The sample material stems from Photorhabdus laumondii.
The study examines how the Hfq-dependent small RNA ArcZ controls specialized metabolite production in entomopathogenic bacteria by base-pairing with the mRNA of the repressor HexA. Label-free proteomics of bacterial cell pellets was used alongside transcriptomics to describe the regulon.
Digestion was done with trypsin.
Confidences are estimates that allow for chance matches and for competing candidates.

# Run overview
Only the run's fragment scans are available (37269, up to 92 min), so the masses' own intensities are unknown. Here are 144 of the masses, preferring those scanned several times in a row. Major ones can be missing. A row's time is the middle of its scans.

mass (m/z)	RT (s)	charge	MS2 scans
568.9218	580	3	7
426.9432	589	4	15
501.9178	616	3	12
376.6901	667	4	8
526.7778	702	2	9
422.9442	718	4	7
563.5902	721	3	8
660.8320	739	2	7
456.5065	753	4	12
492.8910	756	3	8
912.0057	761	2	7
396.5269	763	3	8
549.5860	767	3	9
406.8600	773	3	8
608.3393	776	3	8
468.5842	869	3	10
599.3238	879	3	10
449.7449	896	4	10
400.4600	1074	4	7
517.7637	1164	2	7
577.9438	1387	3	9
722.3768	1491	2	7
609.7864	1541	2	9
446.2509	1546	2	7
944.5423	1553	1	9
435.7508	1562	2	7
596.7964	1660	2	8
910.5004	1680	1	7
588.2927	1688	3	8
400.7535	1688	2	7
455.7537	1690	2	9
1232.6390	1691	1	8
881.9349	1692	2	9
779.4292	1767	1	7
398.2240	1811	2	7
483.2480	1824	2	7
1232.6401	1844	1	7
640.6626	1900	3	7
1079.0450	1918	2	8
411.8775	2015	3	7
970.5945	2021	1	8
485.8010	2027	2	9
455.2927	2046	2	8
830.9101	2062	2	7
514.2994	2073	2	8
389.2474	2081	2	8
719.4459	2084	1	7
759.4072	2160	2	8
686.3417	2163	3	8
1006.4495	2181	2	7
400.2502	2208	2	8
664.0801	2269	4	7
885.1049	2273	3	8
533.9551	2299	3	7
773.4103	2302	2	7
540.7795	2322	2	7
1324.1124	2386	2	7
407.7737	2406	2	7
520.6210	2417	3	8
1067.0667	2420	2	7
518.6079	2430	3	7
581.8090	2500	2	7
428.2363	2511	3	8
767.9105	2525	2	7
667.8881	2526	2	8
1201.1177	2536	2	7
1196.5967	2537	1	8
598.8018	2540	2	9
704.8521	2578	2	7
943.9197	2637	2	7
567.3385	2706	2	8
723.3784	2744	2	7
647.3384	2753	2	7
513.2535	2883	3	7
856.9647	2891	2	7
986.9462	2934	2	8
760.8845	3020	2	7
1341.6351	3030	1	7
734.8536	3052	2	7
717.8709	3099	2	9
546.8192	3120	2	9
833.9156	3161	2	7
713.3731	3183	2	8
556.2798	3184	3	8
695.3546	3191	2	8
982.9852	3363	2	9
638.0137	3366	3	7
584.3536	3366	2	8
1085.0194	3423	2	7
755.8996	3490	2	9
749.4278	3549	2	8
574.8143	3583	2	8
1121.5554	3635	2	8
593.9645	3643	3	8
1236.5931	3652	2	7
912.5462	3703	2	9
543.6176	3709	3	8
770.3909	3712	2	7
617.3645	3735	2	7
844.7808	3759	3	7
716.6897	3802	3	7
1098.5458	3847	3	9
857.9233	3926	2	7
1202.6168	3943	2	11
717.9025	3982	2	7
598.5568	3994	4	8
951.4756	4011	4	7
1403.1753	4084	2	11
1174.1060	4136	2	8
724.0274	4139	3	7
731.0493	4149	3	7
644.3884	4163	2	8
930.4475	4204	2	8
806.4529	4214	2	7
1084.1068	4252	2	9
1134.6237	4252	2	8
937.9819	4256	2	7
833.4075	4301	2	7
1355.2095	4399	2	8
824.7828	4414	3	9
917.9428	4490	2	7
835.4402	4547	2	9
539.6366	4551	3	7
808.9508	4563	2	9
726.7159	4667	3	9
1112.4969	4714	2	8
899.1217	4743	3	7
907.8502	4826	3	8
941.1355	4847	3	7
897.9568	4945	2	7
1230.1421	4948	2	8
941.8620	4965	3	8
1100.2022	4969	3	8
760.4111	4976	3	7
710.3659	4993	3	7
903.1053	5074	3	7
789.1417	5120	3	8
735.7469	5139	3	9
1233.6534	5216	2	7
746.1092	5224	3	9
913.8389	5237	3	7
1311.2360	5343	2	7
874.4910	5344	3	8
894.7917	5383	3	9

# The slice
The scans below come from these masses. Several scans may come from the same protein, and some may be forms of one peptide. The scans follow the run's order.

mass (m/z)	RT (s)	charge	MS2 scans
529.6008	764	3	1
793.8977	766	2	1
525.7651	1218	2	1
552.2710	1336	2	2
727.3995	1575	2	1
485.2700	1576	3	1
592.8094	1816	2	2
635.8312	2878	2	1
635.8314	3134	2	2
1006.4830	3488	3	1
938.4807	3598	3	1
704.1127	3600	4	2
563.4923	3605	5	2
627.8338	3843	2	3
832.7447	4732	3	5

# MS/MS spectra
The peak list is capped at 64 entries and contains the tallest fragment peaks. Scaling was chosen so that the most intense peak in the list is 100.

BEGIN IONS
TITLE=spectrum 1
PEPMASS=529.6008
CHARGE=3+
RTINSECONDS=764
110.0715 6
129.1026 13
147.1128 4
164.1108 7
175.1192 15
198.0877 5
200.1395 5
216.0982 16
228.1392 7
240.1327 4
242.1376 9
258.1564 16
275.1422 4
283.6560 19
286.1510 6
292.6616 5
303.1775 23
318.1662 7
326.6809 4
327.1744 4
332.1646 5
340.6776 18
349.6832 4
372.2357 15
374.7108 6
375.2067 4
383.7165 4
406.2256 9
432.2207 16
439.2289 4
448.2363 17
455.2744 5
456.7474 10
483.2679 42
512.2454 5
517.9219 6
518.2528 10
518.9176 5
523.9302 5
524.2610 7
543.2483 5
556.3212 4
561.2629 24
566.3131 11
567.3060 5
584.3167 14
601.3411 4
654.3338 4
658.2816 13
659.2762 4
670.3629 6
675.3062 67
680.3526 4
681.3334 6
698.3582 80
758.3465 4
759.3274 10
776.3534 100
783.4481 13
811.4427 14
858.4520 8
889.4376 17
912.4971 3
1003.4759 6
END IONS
Matched peaks: {"y1": 175.12, "int TN-H2O": 198.09, "int NI-CO": 200.14, "int TN": 216.10, "int NI": 228.14, "b4 2+": 242.14, "b2": 258.16, "b5-H2O 2+": 283.66, "y2-NH3": 286.15, "b5 2+": 292.66, "y2": 303.18, "b6-H2O 2+": 340.68, "b6 2+": 349.68, "b7 2+": 406.23, "y3": 432.22, "b8-NH3 2+": 448.24, "a4": 455.27, "b8 2+": 456.75, "b4": 483.27, "parent-NH3 3+": 523.93, "parent-NH3 3+ 13C": 524.26, "y4-H2O": 543.25, "a5": 556.32, "y4": 561.26, "b5": 584.32, "y5-NH3": 658.28, "y5-NH3 13C": 659.28, "a6": 670.36, "y5": 675.31, "b6-H2O": 680.35, "b6-NH3": 681.33, "b6": 698.36, "y6-H2O": 758.35, "y6-NH3": 759.33, "y6": 776.35, "a7": 783.45, "b7": 811.44, "y7": 889.44, "b8": 912.50, "y8": 1003.48}
Peptide: RTPQTNITNEEQR
Conf.: confident, 99%
Protein: Helix-turn-helix domain-containing protein (GPY51_19390, A0A6L9JNN0)

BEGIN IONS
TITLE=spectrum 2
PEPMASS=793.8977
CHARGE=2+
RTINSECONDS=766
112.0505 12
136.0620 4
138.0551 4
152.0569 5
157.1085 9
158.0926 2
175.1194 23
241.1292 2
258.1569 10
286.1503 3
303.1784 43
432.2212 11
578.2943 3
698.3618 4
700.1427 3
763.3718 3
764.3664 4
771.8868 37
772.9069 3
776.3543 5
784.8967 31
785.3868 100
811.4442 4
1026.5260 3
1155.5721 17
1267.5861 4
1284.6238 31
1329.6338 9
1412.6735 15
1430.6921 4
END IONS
The same neutral mass as scan 1, in a different charge state and at about the same time. Recurring here: that scan's b2, b6, b7, y1, y2, y3 and y6.
Matched peaks: {"y1-H2O": 157.11, "y1-NH3": 158.09, "y1": 175.12, "b2-NH3": 241.13, "b2": 258.16, "y2-NH3": 286.15, "y2": 303.18, "y3": 432.22, "b10 2+": 578.29, "b6": 698.36, "y6": 776.35, "parent-H2O 2+": 784.90, "parent-NH3 2+": 785.39, "b7": 811.44, "b9": 1026.53, "b10": 1155.57, "b11-NH3": 1267.59, "b11": 1284.62, "y11": 1329.63, "b12": 1412.67, "y12": 1430.69}
Peptide: RTPQTNITNEEQR
Conf.: confident, 99%
Protein: Helix-turn-helix domain-containing protein (GPY51_19390, A0A6L9JNN0)

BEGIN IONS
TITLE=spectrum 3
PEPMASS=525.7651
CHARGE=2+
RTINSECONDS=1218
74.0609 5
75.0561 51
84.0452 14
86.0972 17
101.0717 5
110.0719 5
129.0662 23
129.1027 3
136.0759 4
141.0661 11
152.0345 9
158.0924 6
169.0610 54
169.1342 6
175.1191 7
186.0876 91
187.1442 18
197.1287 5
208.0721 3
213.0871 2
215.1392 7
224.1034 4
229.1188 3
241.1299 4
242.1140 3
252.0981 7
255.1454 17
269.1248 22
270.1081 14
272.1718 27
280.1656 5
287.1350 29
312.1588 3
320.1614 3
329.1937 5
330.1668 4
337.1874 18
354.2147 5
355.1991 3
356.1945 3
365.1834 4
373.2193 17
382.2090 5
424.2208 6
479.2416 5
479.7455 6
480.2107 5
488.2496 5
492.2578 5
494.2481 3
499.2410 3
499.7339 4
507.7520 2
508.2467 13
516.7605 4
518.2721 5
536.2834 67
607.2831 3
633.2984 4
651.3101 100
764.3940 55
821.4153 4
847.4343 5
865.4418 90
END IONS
Matched peaks: {"Imm-T": 74.06, "Imm-Q-NH3": 84.05, "Imm-L/I": 86.10, "Imm-Q": 101.07, "Imm-Y": 136.08, "a2": 158.09, "b2-NH3": 169.06, "y1": 175.12, "b2": 186.09, "int TL-CO": 187.14, "int TL-H2O": 197.13, "int TL": 215.14, "int LD": 229.12, "y2-NH3": 255.15, "b3-H2O": 269.12, "b3-NH3": 270.11, "y2": 272.17, "b3": 287.14, "int TLD-H2O": 312.16, "int TLD": 330.17, "y3-NH3": 356.19, "y3": 373.22, "b4-H2O": 382.21, "y7-H2O 2+": 424.22, "y8-H2O 2+": 488.25, "parent-H2O 2+": 516.76, "y4-H2O": 518.27, "y4": 536.28, "y5-H2O": 633.30, "y5": 651.31, "y6": 764.39, "y7-H2O": 847.43, "y7": 865.44}
Peptide: GQTLDYTPR
Conf.: confident, 99%
Protein: 3'(2'),5'-bisphosphate nucleotidase CysQ (cysQ, A0A6L9JSW5)

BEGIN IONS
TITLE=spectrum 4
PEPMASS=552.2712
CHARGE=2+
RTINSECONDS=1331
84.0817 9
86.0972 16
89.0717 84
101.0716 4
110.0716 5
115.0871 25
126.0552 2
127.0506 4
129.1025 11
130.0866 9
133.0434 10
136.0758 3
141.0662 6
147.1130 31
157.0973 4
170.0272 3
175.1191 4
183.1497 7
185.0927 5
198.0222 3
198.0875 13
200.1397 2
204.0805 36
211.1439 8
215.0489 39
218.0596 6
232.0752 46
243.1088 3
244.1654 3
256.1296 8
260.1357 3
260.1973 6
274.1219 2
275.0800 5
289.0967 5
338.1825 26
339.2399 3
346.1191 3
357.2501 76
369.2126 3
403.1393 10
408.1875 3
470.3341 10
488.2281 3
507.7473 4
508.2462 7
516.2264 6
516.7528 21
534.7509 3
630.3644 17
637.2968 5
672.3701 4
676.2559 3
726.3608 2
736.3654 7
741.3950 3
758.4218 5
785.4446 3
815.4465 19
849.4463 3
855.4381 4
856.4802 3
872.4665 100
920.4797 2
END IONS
Matched peaks: {"Imm-K-NH3": 84.08, "Imm-L/I": 86.10, "Imm-Q": 101.07, "y1-H2O": 129.10, "y1-NH3": 130.09, "Imm-C(cam)": 133.04, "y1": 147.11, "int LP-CO": 183.15, "a2": 204.08, "int LP": 211.14, "int C[Carbamidomethyl]G": 218.06, "b2": 232.08, "int GGQ": 243.11, "y2": 260.20, "int C[Carbamidomethyl]L": 274.12, "int C[Carbamidomethyl]GG": 275.08, "b3": 289.10, "y3-H2O": 339.24, "b4": 346.12, "y3": 357.25, "int C[Carbamidomethyl]GGQ": 403.14, "y4": 470.33, "y9 2+": 516.75, "y5": 630.36, "y6-NH3": 741.40, "y6": 758.42, "y7": 815.45, "y8-NH3": 855.44, "y8": 872.47}
Peptide: AC[Carbamidomethyl]GGQC[Carbamidomethyl]LPIK
Conf.: confident, 99%
Protein: 3'(2'),5'-bisphosphate nucleotidase CysQ (cysQ, A0A6L9JSW5)

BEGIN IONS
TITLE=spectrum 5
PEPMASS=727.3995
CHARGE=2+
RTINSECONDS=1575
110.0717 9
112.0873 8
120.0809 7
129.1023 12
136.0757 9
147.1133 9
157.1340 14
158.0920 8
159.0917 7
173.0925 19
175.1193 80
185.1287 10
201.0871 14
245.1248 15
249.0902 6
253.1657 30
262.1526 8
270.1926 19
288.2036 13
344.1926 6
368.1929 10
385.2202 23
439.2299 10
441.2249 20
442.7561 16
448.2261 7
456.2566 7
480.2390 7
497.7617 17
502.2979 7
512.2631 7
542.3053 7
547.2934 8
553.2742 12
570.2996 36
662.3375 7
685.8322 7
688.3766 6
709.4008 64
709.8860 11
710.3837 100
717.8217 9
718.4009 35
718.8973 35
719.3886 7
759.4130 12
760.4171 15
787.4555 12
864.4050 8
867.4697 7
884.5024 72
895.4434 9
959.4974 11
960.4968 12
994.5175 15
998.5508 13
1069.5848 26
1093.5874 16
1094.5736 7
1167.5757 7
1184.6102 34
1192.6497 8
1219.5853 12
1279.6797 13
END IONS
Matched peaks: {"Imm-R-NH3": 112.09, "y1-NH3": 158.09, "y1": 175.12, "y2-NH3": 245.12, "b2-NH3": 253.17, "y2": 262.15, "b2": 270.19, "y3-NH3": 344.19, "b3-NH3": 368.19, "b3": 385.22, "b4-NH3": 439.23, "y8 2+": 442.76, "b8 2+": 448.23, "b4": 456.26, "b9 2+": 497.76, "a5": 542.31, "b10 2+": 547.29, "b5-NH3": 553.27, "b5": 570.30, "parent-H2O 2+": 718.40, "parent-NH3 2+": 718.90, "parent-NH3 2+ 13C": 719.39, "y7": 787.46, "y8-NH3": 867.47, "y8": 884.50, "b8": 895.44, "b9": 994.52, "y9": 998.55, "y10": 1069.58, "b10": 1093.59, "b10 13C": 1094.57, "y11-NH3": 1167.58, "y11": 1184.61, "b11": 1192.65, "b12": 1279.68}
Peptide: IRDANPPMVVVSR
Conf.: confident, 99%
Protein: 3'(2'),5'-bisphosphate nucleotidase CysQ (cysQ, A0A6L9JSW5)

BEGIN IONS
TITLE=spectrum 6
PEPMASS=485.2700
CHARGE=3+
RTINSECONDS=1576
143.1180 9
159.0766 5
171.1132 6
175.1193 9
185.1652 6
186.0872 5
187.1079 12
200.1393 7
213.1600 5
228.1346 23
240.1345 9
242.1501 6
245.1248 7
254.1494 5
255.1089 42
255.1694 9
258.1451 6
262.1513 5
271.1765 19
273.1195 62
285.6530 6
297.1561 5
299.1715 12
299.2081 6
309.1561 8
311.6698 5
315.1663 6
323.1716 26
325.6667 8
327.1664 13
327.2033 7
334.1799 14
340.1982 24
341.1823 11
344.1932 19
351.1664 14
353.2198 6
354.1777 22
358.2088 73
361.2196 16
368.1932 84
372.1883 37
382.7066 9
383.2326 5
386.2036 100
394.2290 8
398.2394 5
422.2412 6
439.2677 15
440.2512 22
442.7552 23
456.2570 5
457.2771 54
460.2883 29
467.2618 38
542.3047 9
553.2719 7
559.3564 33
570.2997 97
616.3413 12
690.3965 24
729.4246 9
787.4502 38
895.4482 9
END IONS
Same neutral mass as scan 5, at another charge and at about the same time. Shared peaks include that scan's b4, b5, b8, y1, y2, y7 and y8 2+.
Matched peaks: {"y1": 175.12, "y2-NH3": 245.12, "y2": 262.15, "y5-H2O 2+": 271.18, "b5 2+": 285.65, "int NPP": 309.16, "b6-NH3 2+": 325.67, "b6 2+": 334.18, "y3-NH3": 344.19, "y3": 361.22, "b3-NH3": 368.19, "b7 2+": 382.71, "y7 2+": 394.23, "y8 2+": 442.76, "b4": 456.26, "y4": 460.29, "a5": 542.30, "b5-NH3": 553.27, "y5": 559.36, "b5": 570.30, "y6": 690.40, "y7": 787.45, "b8": 895.45}
Peptide: IRDANPPMVVVSR
Conf.: confident, 99%
Protein: 3'(2'),5'-bisphosphate nucleotidase CysQ (cysQ, A0A6L9JSW5)

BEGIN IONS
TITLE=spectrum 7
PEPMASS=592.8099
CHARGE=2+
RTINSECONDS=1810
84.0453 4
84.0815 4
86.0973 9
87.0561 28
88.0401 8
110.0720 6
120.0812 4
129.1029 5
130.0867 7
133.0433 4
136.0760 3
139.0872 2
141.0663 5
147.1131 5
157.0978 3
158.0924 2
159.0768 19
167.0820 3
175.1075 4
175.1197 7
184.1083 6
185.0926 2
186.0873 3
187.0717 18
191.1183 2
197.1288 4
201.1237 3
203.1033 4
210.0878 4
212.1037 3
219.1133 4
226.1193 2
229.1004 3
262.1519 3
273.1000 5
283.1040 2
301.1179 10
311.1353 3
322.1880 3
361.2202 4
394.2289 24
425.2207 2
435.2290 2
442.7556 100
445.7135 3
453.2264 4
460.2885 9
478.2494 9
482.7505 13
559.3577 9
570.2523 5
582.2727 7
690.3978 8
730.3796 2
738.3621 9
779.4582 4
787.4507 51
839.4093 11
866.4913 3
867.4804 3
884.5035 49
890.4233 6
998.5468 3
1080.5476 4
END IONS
Against scan 5, this peptide measures about 269.18 Da lighter. The peaks in common include that scan's y1, y2, y7, y8, y8 2+ and y9. Moved by the same mass: scan 5's b4 to 187.07 (b2 here), b5 to 301.12 (b3 here).
Matched peaks: {"Imm-N": 87.06, "a1": 88.04, "y1-NH3": 158.09, "a2": 159.08, "y1": 175.12, "int NP-CO": 184.11, "int AN": 186.09, "b2": 187.07, "int NP": 212.10, "int PM": 229.10, "y2": 262.15, "b3-H2O": 283.10, "b3": 301.12, "y3": 361.22, "y7 2+": 394.23, "int PPMV": 425.22, "y8 2+": 442.76, "y4": 460.29, "y5": 559.36, "y6": 690.40, "y7": 787.45, "y8-H2O": 866.49, "y8-NH3": 867.48, "y8": 884.50, "y9": 998.55}
Peptide: DANPPMVVVSR
Conf.: confident, 99%
Protein: 3'(2'),5'-bisphosphate nucleotidase CysQ (cysQ, A0A6L9JSW5)

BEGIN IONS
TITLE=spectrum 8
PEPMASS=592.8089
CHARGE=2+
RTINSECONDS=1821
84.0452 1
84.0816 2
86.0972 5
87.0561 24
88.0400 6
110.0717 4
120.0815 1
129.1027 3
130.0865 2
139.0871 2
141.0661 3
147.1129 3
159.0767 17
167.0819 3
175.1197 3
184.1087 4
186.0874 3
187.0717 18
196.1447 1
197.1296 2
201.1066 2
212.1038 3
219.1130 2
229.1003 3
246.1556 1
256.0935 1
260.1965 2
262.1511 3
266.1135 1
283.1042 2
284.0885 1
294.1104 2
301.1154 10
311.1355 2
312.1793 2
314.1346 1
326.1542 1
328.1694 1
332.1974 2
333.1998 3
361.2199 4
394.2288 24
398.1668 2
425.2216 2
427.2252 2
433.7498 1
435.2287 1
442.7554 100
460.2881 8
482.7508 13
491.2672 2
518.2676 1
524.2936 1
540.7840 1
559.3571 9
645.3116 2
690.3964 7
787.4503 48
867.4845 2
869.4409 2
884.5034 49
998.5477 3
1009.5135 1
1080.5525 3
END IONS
Same precursor as scan 7 and at about the same time. Recurring here: scan 7's y4, y5, y6, y7, y7 2+, y8, y8 2+ and y9.
Matched peaks: {"Imm-N": 87.06, "a1": 88.04, "a2": 159.08, "y1": 175.12, "int NP-CO": 184.11, "int AN": 186.09, "b2": 187.07, "int PM-CO": 201.11, "int NP": 212.10, "int PM": 229.10, "y2": 262.15, "b3-H2O": 283.10, "b3-NH3": 284.09, "b3": 301.12, "int PPM": 326.15, "int PMV": 328.17, "y3": 361.22, "y7 2+": 394.23, "b4": 398.17, "int PPMV": 425.22, "y8-H2O 2+": 433.75, "y8 2+": 442.76, "y4": 460.29, "y9-NH3 2+": 491.27, "int PPMVV": 524.29, "y5": 559.36, "y6": 690.40, "y7": 787.45, "y8-NH3": 867.48, "y8": 884.50, "y9": 998.55}
Peptide: DANPPMVVVSR
Conf.: confident, 99%
Protein: 3'(2'),5'-bisphosphate nucleotidase CysQ (cysQ, A0A6L9JSW5)

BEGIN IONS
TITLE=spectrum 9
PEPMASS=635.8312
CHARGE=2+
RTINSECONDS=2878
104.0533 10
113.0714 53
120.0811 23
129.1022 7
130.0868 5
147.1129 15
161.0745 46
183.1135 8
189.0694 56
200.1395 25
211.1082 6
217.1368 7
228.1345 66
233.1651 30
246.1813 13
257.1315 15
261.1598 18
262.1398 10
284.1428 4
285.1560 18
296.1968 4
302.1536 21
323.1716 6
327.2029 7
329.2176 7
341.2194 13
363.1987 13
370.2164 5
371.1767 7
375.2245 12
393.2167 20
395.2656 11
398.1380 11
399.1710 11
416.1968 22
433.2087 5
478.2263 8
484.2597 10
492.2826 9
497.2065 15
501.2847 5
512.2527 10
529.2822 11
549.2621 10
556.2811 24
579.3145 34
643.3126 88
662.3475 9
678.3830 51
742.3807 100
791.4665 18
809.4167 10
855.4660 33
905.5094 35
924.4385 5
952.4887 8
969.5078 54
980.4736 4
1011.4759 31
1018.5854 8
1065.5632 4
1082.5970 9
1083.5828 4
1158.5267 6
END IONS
Matched peaks: {"Imm-M": 104.05, "y1-H2O": 129.10, "y1-NH3": 130.09, "y1": 147.11, "a2": 161.07, "b2": 189.07, "int IN-CO": 200.14, "int IN": 228.13, "y2": 246.18, "b3-H2O": 284.14, "b3": 302.15, "int NLV": 327.20, "y3-CH4SO": 329.22, "int INL": 341.22, "y3": 393.22, "int SYM[Oxidation]": 398.14, "b4-NH3": 399.17, "b4": 416.20, "y4-CH4SO": 492.28, "int VSYM[Oxidation]": 497.21, "a5": 501.28, "b5-NH3": 512.25, "b5": 529.28, "y4": 556.28, "y5-CH4SO": 579.31, "y5": 643.31, "y6-CH4SO": 678.38, "y6": 742.38, "y7-CH4SO": 791.47, "y7": 855.47, "y8-CH4SO": 905.51, "y8-NH3": 952.49, "y8": 969.51, "y9-CH4SO": 1018.59, "y9-NH3": 1065.56, "y9": 1082.60, "y9 13C": 1083.58}
Peptide: GMINLVSYM[Oxidation]VK
Conf.: confident, 99%
Protein: Large ribosomal subunit protein uL30 (rpmD, Q7MYG9)

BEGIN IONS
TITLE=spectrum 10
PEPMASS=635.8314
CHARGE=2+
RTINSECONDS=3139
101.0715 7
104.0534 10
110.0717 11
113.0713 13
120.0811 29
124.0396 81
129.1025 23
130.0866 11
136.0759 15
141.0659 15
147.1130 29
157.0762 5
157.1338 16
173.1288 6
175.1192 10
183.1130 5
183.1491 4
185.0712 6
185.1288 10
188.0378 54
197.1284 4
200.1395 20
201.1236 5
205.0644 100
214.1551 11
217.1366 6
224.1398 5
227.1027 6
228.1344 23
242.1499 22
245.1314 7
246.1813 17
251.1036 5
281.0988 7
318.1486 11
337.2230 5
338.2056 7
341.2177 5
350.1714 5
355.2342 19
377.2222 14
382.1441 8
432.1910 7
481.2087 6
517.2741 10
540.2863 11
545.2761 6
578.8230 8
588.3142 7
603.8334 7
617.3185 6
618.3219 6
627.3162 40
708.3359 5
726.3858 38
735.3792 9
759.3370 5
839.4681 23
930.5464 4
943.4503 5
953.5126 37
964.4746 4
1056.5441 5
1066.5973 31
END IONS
Matched peaks: {"Imm-M": 104.05, "y1-H2O": 129.10, "y1-NH3": 130.09, "Imm-Y": 136.08, "b2-CH4SO": 141.07, "y1": 147.11, "int IN-CO": 200.14, "b2": 205.06, "int IN": 228.13, "y2": 246.18, "int SY": 251.10, "b3": 318.15, "int INL": 341.22, "int VSY": 350.17, "y3": 377.22, "int SYM": 382.14, "b4": 432.19, "int VSYM": 481.21, "a5": 517.27, "y4": 540.29, "b5": 545.28, "parent-CH4SO 2+": 603.83, "y5": 627.32, "y6": 726.39, "y7": 839.47, "y8": 953.51, "y9": 1066.60}
Peptide: GM[Oxidation]INLVSYMVK
Conf.: confident, 99%
Protein: Large ribosomal subunit protein uL30 (rpmD, Q7MYG9)

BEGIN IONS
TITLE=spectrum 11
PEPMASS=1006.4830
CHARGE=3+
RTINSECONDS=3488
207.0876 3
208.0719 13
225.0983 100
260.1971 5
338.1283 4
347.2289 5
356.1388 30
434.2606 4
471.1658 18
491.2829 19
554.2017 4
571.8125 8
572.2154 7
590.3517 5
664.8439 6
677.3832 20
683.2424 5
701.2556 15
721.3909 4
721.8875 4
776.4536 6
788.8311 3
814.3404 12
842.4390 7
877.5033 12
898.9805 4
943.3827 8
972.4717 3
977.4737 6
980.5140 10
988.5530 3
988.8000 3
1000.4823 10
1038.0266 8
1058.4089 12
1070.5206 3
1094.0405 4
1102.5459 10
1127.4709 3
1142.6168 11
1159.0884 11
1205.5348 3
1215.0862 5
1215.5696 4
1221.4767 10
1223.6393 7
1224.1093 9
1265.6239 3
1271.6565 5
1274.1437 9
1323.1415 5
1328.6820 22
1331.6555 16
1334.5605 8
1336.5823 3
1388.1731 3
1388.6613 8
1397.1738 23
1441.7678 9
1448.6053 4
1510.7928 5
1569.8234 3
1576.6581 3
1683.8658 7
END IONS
Matched peaks: {"b2-H2O": 207.09, "b2": 225.10, "y2": 260.20, "b3-H2O": 338.13, "y3": 347.23, "b3": 356.14, "y4": 434.26, "b4": 471.17, "y5": 491.28, "b5-H2O": 554.20, "y11 2+": 571.81, "b5": 572.22, "y6": 590.35, "y13 2+": 664.84, "y7": 677.38, "b6-H2O": 683.24, "b6": 701.26, "y14 2+": 721.39, "y14 2+ 13C": 721.89, "y8": 776.45, "b13 2+": 788.83, "b7": 814.34, "y16 2+": 842.44, "y9": 877.50, "y17 2+": 898.98, "b8": 943.38, "y26 3+": 977.47, "y18 2+": 980.51, "parent-H2O 3+": 1000.48, "y19 2+": 1038.03, "b9": 1058.41, "y20-NH3 2+": 1094.04, "y20 2+": 1102.55, "y11": 1142.62, "y21 2+": 1159.09, "b21-H2O 2+": 1205.53, "y22-NH3 2+": 1215.09, "y22-NH3 2+ 13C": 1215.57, "b10": 1221.48, "y23-NH3 2+": 1265.62, "y12": 1271.66, "y23 2+": 1274.14, "y24-NH3 2+": 1323.14, "y13": 1328.68, "y24 2+": 1331.66, "b11": 1334.56, "y25-H2O 2+": 1388.17, "y25-NH3 2+": 1388.66, "y25 2+": 1397.17, "y14": 1441.77, "b12": 1448.61, "y15": 1569.82, "b13": 1576.66, "y16": 1683.87}
Peptide: SHMDTELEDYLNQLGEHQTVSVGSSLK
Conf.: confident, 99%
Protein: 3'(2'),5'-bisphosphate nucleotidase CysQ (cysQ, A0A6L9JSW5)

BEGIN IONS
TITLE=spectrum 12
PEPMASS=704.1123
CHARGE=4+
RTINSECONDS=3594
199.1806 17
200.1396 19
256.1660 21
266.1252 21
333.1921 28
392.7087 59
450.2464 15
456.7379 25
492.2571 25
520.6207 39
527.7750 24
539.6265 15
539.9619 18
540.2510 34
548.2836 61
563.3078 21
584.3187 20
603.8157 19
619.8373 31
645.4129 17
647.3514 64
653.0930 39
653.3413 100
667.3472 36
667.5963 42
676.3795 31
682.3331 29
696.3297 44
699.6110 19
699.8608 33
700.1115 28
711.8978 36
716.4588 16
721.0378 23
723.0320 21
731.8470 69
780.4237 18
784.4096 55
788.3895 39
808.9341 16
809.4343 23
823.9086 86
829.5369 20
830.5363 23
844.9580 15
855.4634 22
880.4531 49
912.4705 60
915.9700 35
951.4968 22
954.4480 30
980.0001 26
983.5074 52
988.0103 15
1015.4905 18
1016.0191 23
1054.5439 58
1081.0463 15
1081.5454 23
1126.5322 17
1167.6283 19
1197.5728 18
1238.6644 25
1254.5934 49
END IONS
Matched peaks: {"int AIA": 256.17, "int AGH": 266.13, "y2": 333.19, "y6 2+": 392.71, "y8 2+": 456.74, "y9 2+": 492.26, "y15 3+": 520.62, "y10 2+": 527.78, "y16 3+": 539.63, "y16 3+ 13C": 539.96, "y4": 548.28, "y17 3+": 563.31, "y11 2+": 584.32, "y12 2+": 619.84, "y5": 647.35, "y25 4+": 653.09, "b6": 653.34, "y26 4+": 667.35, "y26 4+ 13C": 667.60, "y13 2+": 676.38, "b13 2+": 696.33, "parent-H2O 4+": 699.61, "parent-NH3 4+": 699.86, "parent-NH3 4+ 13C": 700.11, "y14 2+": 711.90, "y21 3+": 721.04, "b22 3+": 723.03, "b14 2+": 731.85, "y15 2+": 780.42, "y6": 784.41, "b15 2+": 788.39, "y16 2+": 808.93, "y16 2+ 13C": 809.43, "b16 2+": 823.91, "b17 2+": 880.45, "y8": 912.47, "b18 2+": 915.97, "b8": 954.45, "b20 2+": 980.00, "y9": 983.51, "y20 2+": 988.01, "y10": 1054.54, "y21 2+": 1081.05, "y21 2+ 13C": 1081.55, "b10": 1126.53, "y11": 1167.63, "b11": 1197.57, "y12": 1238.66, "b12": 1254.59}
Peptide: FGPTHIWDTAAGHAIAIAAGAHVTNWK
Conf.: confident, 99%
Protein: 3'(2'),5'-bisphosphate nucleotidase CysQ (cysQ, A0A6L9JSW5)

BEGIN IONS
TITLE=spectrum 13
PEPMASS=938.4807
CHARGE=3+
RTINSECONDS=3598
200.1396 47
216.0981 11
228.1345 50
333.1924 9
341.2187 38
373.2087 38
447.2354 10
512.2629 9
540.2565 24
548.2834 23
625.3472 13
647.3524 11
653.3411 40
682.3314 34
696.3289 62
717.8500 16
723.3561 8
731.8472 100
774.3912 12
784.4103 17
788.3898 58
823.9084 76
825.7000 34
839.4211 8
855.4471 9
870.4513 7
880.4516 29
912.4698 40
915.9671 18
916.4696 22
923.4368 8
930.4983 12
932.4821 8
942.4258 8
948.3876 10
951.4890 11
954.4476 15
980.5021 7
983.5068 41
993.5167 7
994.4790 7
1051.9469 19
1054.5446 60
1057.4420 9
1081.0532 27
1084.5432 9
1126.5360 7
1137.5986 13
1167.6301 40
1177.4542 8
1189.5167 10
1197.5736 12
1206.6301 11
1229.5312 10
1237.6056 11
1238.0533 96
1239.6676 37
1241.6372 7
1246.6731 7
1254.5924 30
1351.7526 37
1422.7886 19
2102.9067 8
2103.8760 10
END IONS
Same neutral mass as scan 12, in a different charge state and at about the same time. Shared peaks include scan 12's y4, y5, y6, y8, y9, y10, y11 and y21 2+.
Matched peaks: {"int TN": 216.10, "y2": 333.19, "y3": 447.24, "a5": 512.26, "b5": 540.26, "y4": 548.28, "a6": 625.35, "y5": 647.35, "b6": 653.34, "b13 2+": 696.33, "b14 2+": 731.85, "y6": 784.41, "b15 2+": 788.39, "b16 2+": 823.91, "b7": 839.42, "y7": 855.45, "y25 3+": 870.45, "b17 2+": 880.45, "y8": 912.47, "b18 2+": 915.97, "b18 2+ 13C": 916.47, "y19 2+": 930.50, "parent-H2O 3+": 932.48, "b19 2+": 951.49, "b8": 954.45, "y9": 983.51, "y10": 1054.54, "y21 2+": 1081.05, "b10": 1126.54, "y22 2+": 1137.60, "y11": 1167.63, "b11": 1197.57, "b12": 1254.59, "y13": 1351.75, "y14": 1422.79}
Peptide: FGPTHIWDTAAGHAIAIAAGAHVTNWK
Conf.: confident, 99%
Protein: 3'(2'),5'-bisphosphate nucleotidase CysQ (cysQ, A0A6L9JSW5)
Looks chimeric with: NLIPPTMWGYDNDLKDYQYDPEK, charge 3, m/z 939.10; its peaks: b2 228.13, b3 341.22, y3 373.21, y7 942.43, y8 1057.44

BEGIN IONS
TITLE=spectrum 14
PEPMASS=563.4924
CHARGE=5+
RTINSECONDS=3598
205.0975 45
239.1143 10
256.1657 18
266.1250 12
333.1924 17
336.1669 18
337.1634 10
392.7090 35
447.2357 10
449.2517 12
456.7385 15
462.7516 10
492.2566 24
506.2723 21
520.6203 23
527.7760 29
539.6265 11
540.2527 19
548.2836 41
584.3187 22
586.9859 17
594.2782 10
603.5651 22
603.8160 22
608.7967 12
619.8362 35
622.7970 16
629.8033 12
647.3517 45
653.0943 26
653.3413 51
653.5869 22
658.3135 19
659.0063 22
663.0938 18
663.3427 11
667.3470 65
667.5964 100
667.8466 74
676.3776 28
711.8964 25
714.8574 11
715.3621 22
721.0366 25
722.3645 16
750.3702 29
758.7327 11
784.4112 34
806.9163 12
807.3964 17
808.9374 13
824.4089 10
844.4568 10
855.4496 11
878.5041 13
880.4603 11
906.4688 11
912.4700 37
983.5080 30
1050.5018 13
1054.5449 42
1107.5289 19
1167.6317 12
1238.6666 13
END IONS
Same neutral mass as scan 13, at another charge and at about the same time. Shared peaks include scan 13's y4, y5, y6, y7, y8, y9, y10 and y11.
Matched peaks: {"b2": 205.10, "int TH": 239.11, "int AIA": 256.17, "int AGH": 266.13, "y2": 333.19, "int PTH": 336.17, "int AAGH": 337.16, "y6 2+": 392.71, "y3": 447.24, "int PTHI": 449.25, "y8 2+": 456.74, "y9 2+": 492.26, "y15 3+": 520.62, "y10 2+": 527.78, "y16 3+": 539.63, "b5": 540.25, "y4": 548.28, "y11 2+": 584.32, "y18 3+": 586.99, "y12 2+": 619.84, "y5": 647.35, "b6": 653.34, "y20 3+": 659.01, "y13 2+": 676.38, "y14 2+": 711.90, "y21 3+": 721.04, "y22 3+": 758.73, "y6": 784.41, "y16 2+": 808.94, "y17 2+": 844.46, "y7": 855.45, "y8": 912.47, "y9": 983.51, "y10": 1054.54, "y11": 1167.63, "y12": 1238.67}
Peptide: FGPTHIWDTAAGHAIAIAAGAHVTNWK
Conf.: confident, 99%
Protein: 3'(2'),5'-bisphosphate nucleotidase CysQ (cysQ, A0A6L9JSW5)

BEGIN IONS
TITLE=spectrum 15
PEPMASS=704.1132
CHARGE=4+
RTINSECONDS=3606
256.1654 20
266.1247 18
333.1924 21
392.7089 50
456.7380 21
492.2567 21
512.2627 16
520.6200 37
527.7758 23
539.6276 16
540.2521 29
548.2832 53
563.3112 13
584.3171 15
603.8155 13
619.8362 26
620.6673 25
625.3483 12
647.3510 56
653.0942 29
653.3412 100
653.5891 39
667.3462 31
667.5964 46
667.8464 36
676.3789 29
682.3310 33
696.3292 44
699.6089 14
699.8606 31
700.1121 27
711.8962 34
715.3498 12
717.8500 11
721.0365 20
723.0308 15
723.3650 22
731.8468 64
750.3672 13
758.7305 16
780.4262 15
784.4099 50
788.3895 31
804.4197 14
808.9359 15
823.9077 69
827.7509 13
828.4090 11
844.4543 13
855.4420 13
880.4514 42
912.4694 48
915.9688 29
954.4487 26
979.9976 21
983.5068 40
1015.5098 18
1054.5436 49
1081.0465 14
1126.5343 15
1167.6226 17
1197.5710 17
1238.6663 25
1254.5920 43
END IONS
The same neutral mass as scan 14, at another charge and at about the same time. The peaks in common include scan 14's y13 2+, y14 2+, y15 3+, y16 2+, y16 3+, y17 2+, y21 3+ and y22 3+.
Matched peaks: {"int AIA": 256.17, "int AGH": 266.12, "y2": 333.19, "y6 2+": 392.71, "y8 2+": 456.74, "y9 2+": 492.26, "a5": 512.26, "y15 3+": 520.62, "y10 2+": 527.78, "y16 3+": 539.63, "b5": 540.25, "y4": 548.28, "y17 3+": 563.31, "y11 2+": 584.32, "y12 2+": 619.84, "y19 3+": 620.67, "a6": 625.35, "y5": 647.35, "y25 4+": 653.09, "b6": 653.34, "y26 4+": 667.35, "y26 4+ 13C": 667.60, "y26 4+ 13C2": 667.85, "y13 2+": 676.38, "b13 2+": 696.33, "parent-H2O 4+": 699.61, "parent-NH3 4+": 699.86, "parent-NH3 4+ 13C": 700.11, "y14 2+": 711.90, "y21 3+": 721.04, "b22 3+": 723.03, "b22 3+ 13C": 723.37, "b14 2+": 731.85, "int PTHIWD": 750.37, "y22 3+": 758.73, "y15 2+": 780.43, "y6": 784.41, "b15 2+": 788.39, "y23 3+": 804.42, "y16 2+": 808.94, "b16 2+": 823.91, "b25 3+": 827.75, "y17 2+": 844.45, "y7": 855.44, "b17 2+": 880.45, "y8": 912.47, "b18 2+": 915.97, "b8": 954.45, "b20 2+": 980.00, "y9": 983.51, "b21 2+": 1015.51, "y10": 1054.54, "y21 2+": 1081.05, "b10": 1126.53, "y11": 1167.62, "b11": 1197.57, "y12": 1238.67, "b12": 1254.59}
Peptide: FGPTHIWDTAAGHAIAIAAGAHVTNWK
Conf.: confident, 99%
Protein: 3'(2'),5'-bisphosphate nucleotidase CysQ (cysQ, A0A6L9JSW5)

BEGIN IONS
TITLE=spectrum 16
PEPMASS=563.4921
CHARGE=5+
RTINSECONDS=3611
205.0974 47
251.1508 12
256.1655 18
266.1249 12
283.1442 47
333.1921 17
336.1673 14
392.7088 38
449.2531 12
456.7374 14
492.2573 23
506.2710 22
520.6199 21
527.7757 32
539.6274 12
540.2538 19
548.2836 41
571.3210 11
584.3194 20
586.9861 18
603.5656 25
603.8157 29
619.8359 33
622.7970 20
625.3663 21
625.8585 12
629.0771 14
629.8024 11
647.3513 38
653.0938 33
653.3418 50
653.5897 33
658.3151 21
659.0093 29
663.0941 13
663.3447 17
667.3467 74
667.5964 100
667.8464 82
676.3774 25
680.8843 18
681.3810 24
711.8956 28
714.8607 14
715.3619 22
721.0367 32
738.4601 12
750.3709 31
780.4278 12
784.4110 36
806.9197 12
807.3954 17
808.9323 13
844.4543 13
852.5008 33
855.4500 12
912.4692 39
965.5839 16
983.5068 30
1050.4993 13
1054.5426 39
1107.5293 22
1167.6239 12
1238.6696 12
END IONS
Same neutral mass as scan 15, at another charge and at about the same time. Recurring here: that scan's y13 2+, y14 2+, y15 2+, y15 3+, y16 2+, y16 3+, y17 2+ and y21 3+.
Matched peaks: {"b2": 205.10, "int HI": 251.15, "int AIA": 256.17, "int AGH": 266.12, "y2": 333.19, "int PTH": 336.17, "y6 2+": 392.71, "int PTHI": 449.25, "y8 2+": 456.74, "y9 2+": 492.26, "y15 3+": 520.62, "y10 2+": 527.78, "y16 3+": 539.63, "b5": 540.25, "y4": 548.28, "y11 2+": 584.32, "y18 3+": 586.99, "y12 2+": 619.84, "y5": 647.35, "b6": 653.34, "y20 3+": 659.01, "y13 2+": 676.38, "y14 2+": 711.90, "y21 3+": 721.04, "y15 2+": 780.43, "y6": 784.41, "y16 2+": 808.93, "y17 2+": 844.45, "y7": 855.45, "y8": 912.47, "y9": 983.51, "y10": 1054.54, "y11": 1167.62, "y12": 1238.67}
Peptide: FGPTHIWDTAAGHAIAIAAGAHVTNWK
Conf.: confident, 99%
Protein: 3'(2'),5'-bisphosphate nucleotidase CysQ (cysQ, A0A6L9JSW5)

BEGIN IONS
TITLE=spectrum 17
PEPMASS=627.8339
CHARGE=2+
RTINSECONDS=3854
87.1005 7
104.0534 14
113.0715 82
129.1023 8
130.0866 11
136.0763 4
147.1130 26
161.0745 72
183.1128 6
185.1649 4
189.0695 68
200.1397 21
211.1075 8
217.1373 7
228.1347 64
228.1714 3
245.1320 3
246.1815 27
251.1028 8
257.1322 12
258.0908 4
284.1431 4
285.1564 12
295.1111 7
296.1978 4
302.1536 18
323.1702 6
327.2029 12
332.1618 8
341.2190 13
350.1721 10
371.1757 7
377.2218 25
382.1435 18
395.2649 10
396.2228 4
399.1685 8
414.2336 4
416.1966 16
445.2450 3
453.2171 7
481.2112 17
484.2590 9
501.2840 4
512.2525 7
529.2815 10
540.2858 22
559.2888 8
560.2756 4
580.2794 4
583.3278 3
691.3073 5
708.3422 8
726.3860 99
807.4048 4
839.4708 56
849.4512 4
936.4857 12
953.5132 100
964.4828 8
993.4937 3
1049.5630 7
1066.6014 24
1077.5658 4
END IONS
Compared with scan 9, this peptide measures about 15.99 Da lighter. Recurring here: scan 9's b2, b3, b4, b5, y1 and y2. Moved by the same mass: scan 9's y3 to 377.22, y4 to 540.29, y6 to 726.39, y7 to 839.47, y8 to 953.51.
Matched peaks: {"Imm-M": 104.05, "y1-H2O": 129.10, "y1-NH3": 130.09, "Imm-Y": 136.08, "y1": 147.11, "a2": 161.07, "b2": 189.07, "int IN-CO": 200.14, "int MI-CO": 217.14, "int IN": 228.13, "y2-H2O": 228.17, "int MI": 245.13, "y2": 246.18, "int SY": 251.10, "b3-H2O": 284.14, "int YM": 295.11, "b3": 302.15, "int NLV": 327.20, "int VSY-H2O": 332.16, "int INL": 341.22, "int VSY": 350.17, "y3": 377.22, "int SYM": 382.14, "b4-NH3": 399.17, "int NLVS": 414.23, "b4": 416.20, "int VSYM": 481.21, "a5": 501.28, "b5-NH3": 512.25, "b5": 529.28, "y4": 540.29, "y6": 726.39, "y7": 839.47, "y8-NH3": 936.49, "y8": 953.51, "y9-NH3": 1049.56, "y9": 1066.60}
Peptide: GMINLVSYMVK
Conf.: confident, 99%
Protein: Large ribosomal subunit protein uL30 (rpmD, Q7MYG9)

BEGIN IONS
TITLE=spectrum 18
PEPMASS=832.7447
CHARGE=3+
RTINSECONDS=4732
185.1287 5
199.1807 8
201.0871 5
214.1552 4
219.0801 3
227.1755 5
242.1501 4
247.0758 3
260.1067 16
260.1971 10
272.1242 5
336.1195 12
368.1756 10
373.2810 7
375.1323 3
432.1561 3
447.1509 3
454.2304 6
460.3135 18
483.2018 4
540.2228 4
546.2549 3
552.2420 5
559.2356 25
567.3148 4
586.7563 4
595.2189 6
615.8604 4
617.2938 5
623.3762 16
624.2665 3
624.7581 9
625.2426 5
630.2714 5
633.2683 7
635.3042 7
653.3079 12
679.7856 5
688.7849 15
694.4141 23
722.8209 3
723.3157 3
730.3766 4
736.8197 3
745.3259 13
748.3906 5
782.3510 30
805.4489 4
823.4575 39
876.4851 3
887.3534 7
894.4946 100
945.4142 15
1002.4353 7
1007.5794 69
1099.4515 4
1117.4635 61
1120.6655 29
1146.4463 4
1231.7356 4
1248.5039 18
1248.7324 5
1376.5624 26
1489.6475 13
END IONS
Matched peaks: no assignments
Peptide: unidentified

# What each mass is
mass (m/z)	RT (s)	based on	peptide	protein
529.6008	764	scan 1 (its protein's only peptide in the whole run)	RTPQTNITNEEQR	Helix-turn-helix domain-containing protein (A0A6L9JNN0) (rests on one peptide)
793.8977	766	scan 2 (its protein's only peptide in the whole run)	RTPQTNITNEEQR	Helix-turn-helix domain-containing protein (A0A6L9JNN0) (rests on one peptide)
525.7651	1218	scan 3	GQTLDYTPR	cysQ
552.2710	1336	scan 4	AC[Carbamidomethyl]GGQC[Carbamidomethyl]LPIK	cysQ
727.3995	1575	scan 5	IRDANPPMVVVSR	cysQ
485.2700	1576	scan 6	IRDANPPMVVVSR	cysQ
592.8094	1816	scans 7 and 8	DANPPMVVVSR	cysQ
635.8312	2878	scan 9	GMINLVSYM[Oxidation]VK	rpmD
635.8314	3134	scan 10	GM[Oxidation]INLVSYMVK	rpmD
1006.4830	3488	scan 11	SHMDTELEDYLNQLGEHQTVSVGSSLK	cysQ
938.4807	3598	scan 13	FGPTHIWDTAAGHAIAIAAGAHVTNWK	cysQ
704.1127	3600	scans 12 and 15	FGPTHIWDTAAGHAIAIAAGAHVTNWK	cysQ
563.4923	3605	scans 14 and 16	FGPTHIWDTAAGHAIAIAAGAHVTNWK	cysQ
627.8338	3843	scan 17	GMINLVSYMVK	rpmD
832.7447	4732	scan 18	unassigned	-

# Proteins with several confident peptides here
- Scans 3, 4, 5, 6, 7, 8, 11, 12, 13, 14, 15 and 16: 6 peptides of 3'(2'),5'-bisphosphate nucleotidase CysQ (cysQ, A0A6L9JSW5). These scans cover residues 135-184 and 199-234 of its 247 residues.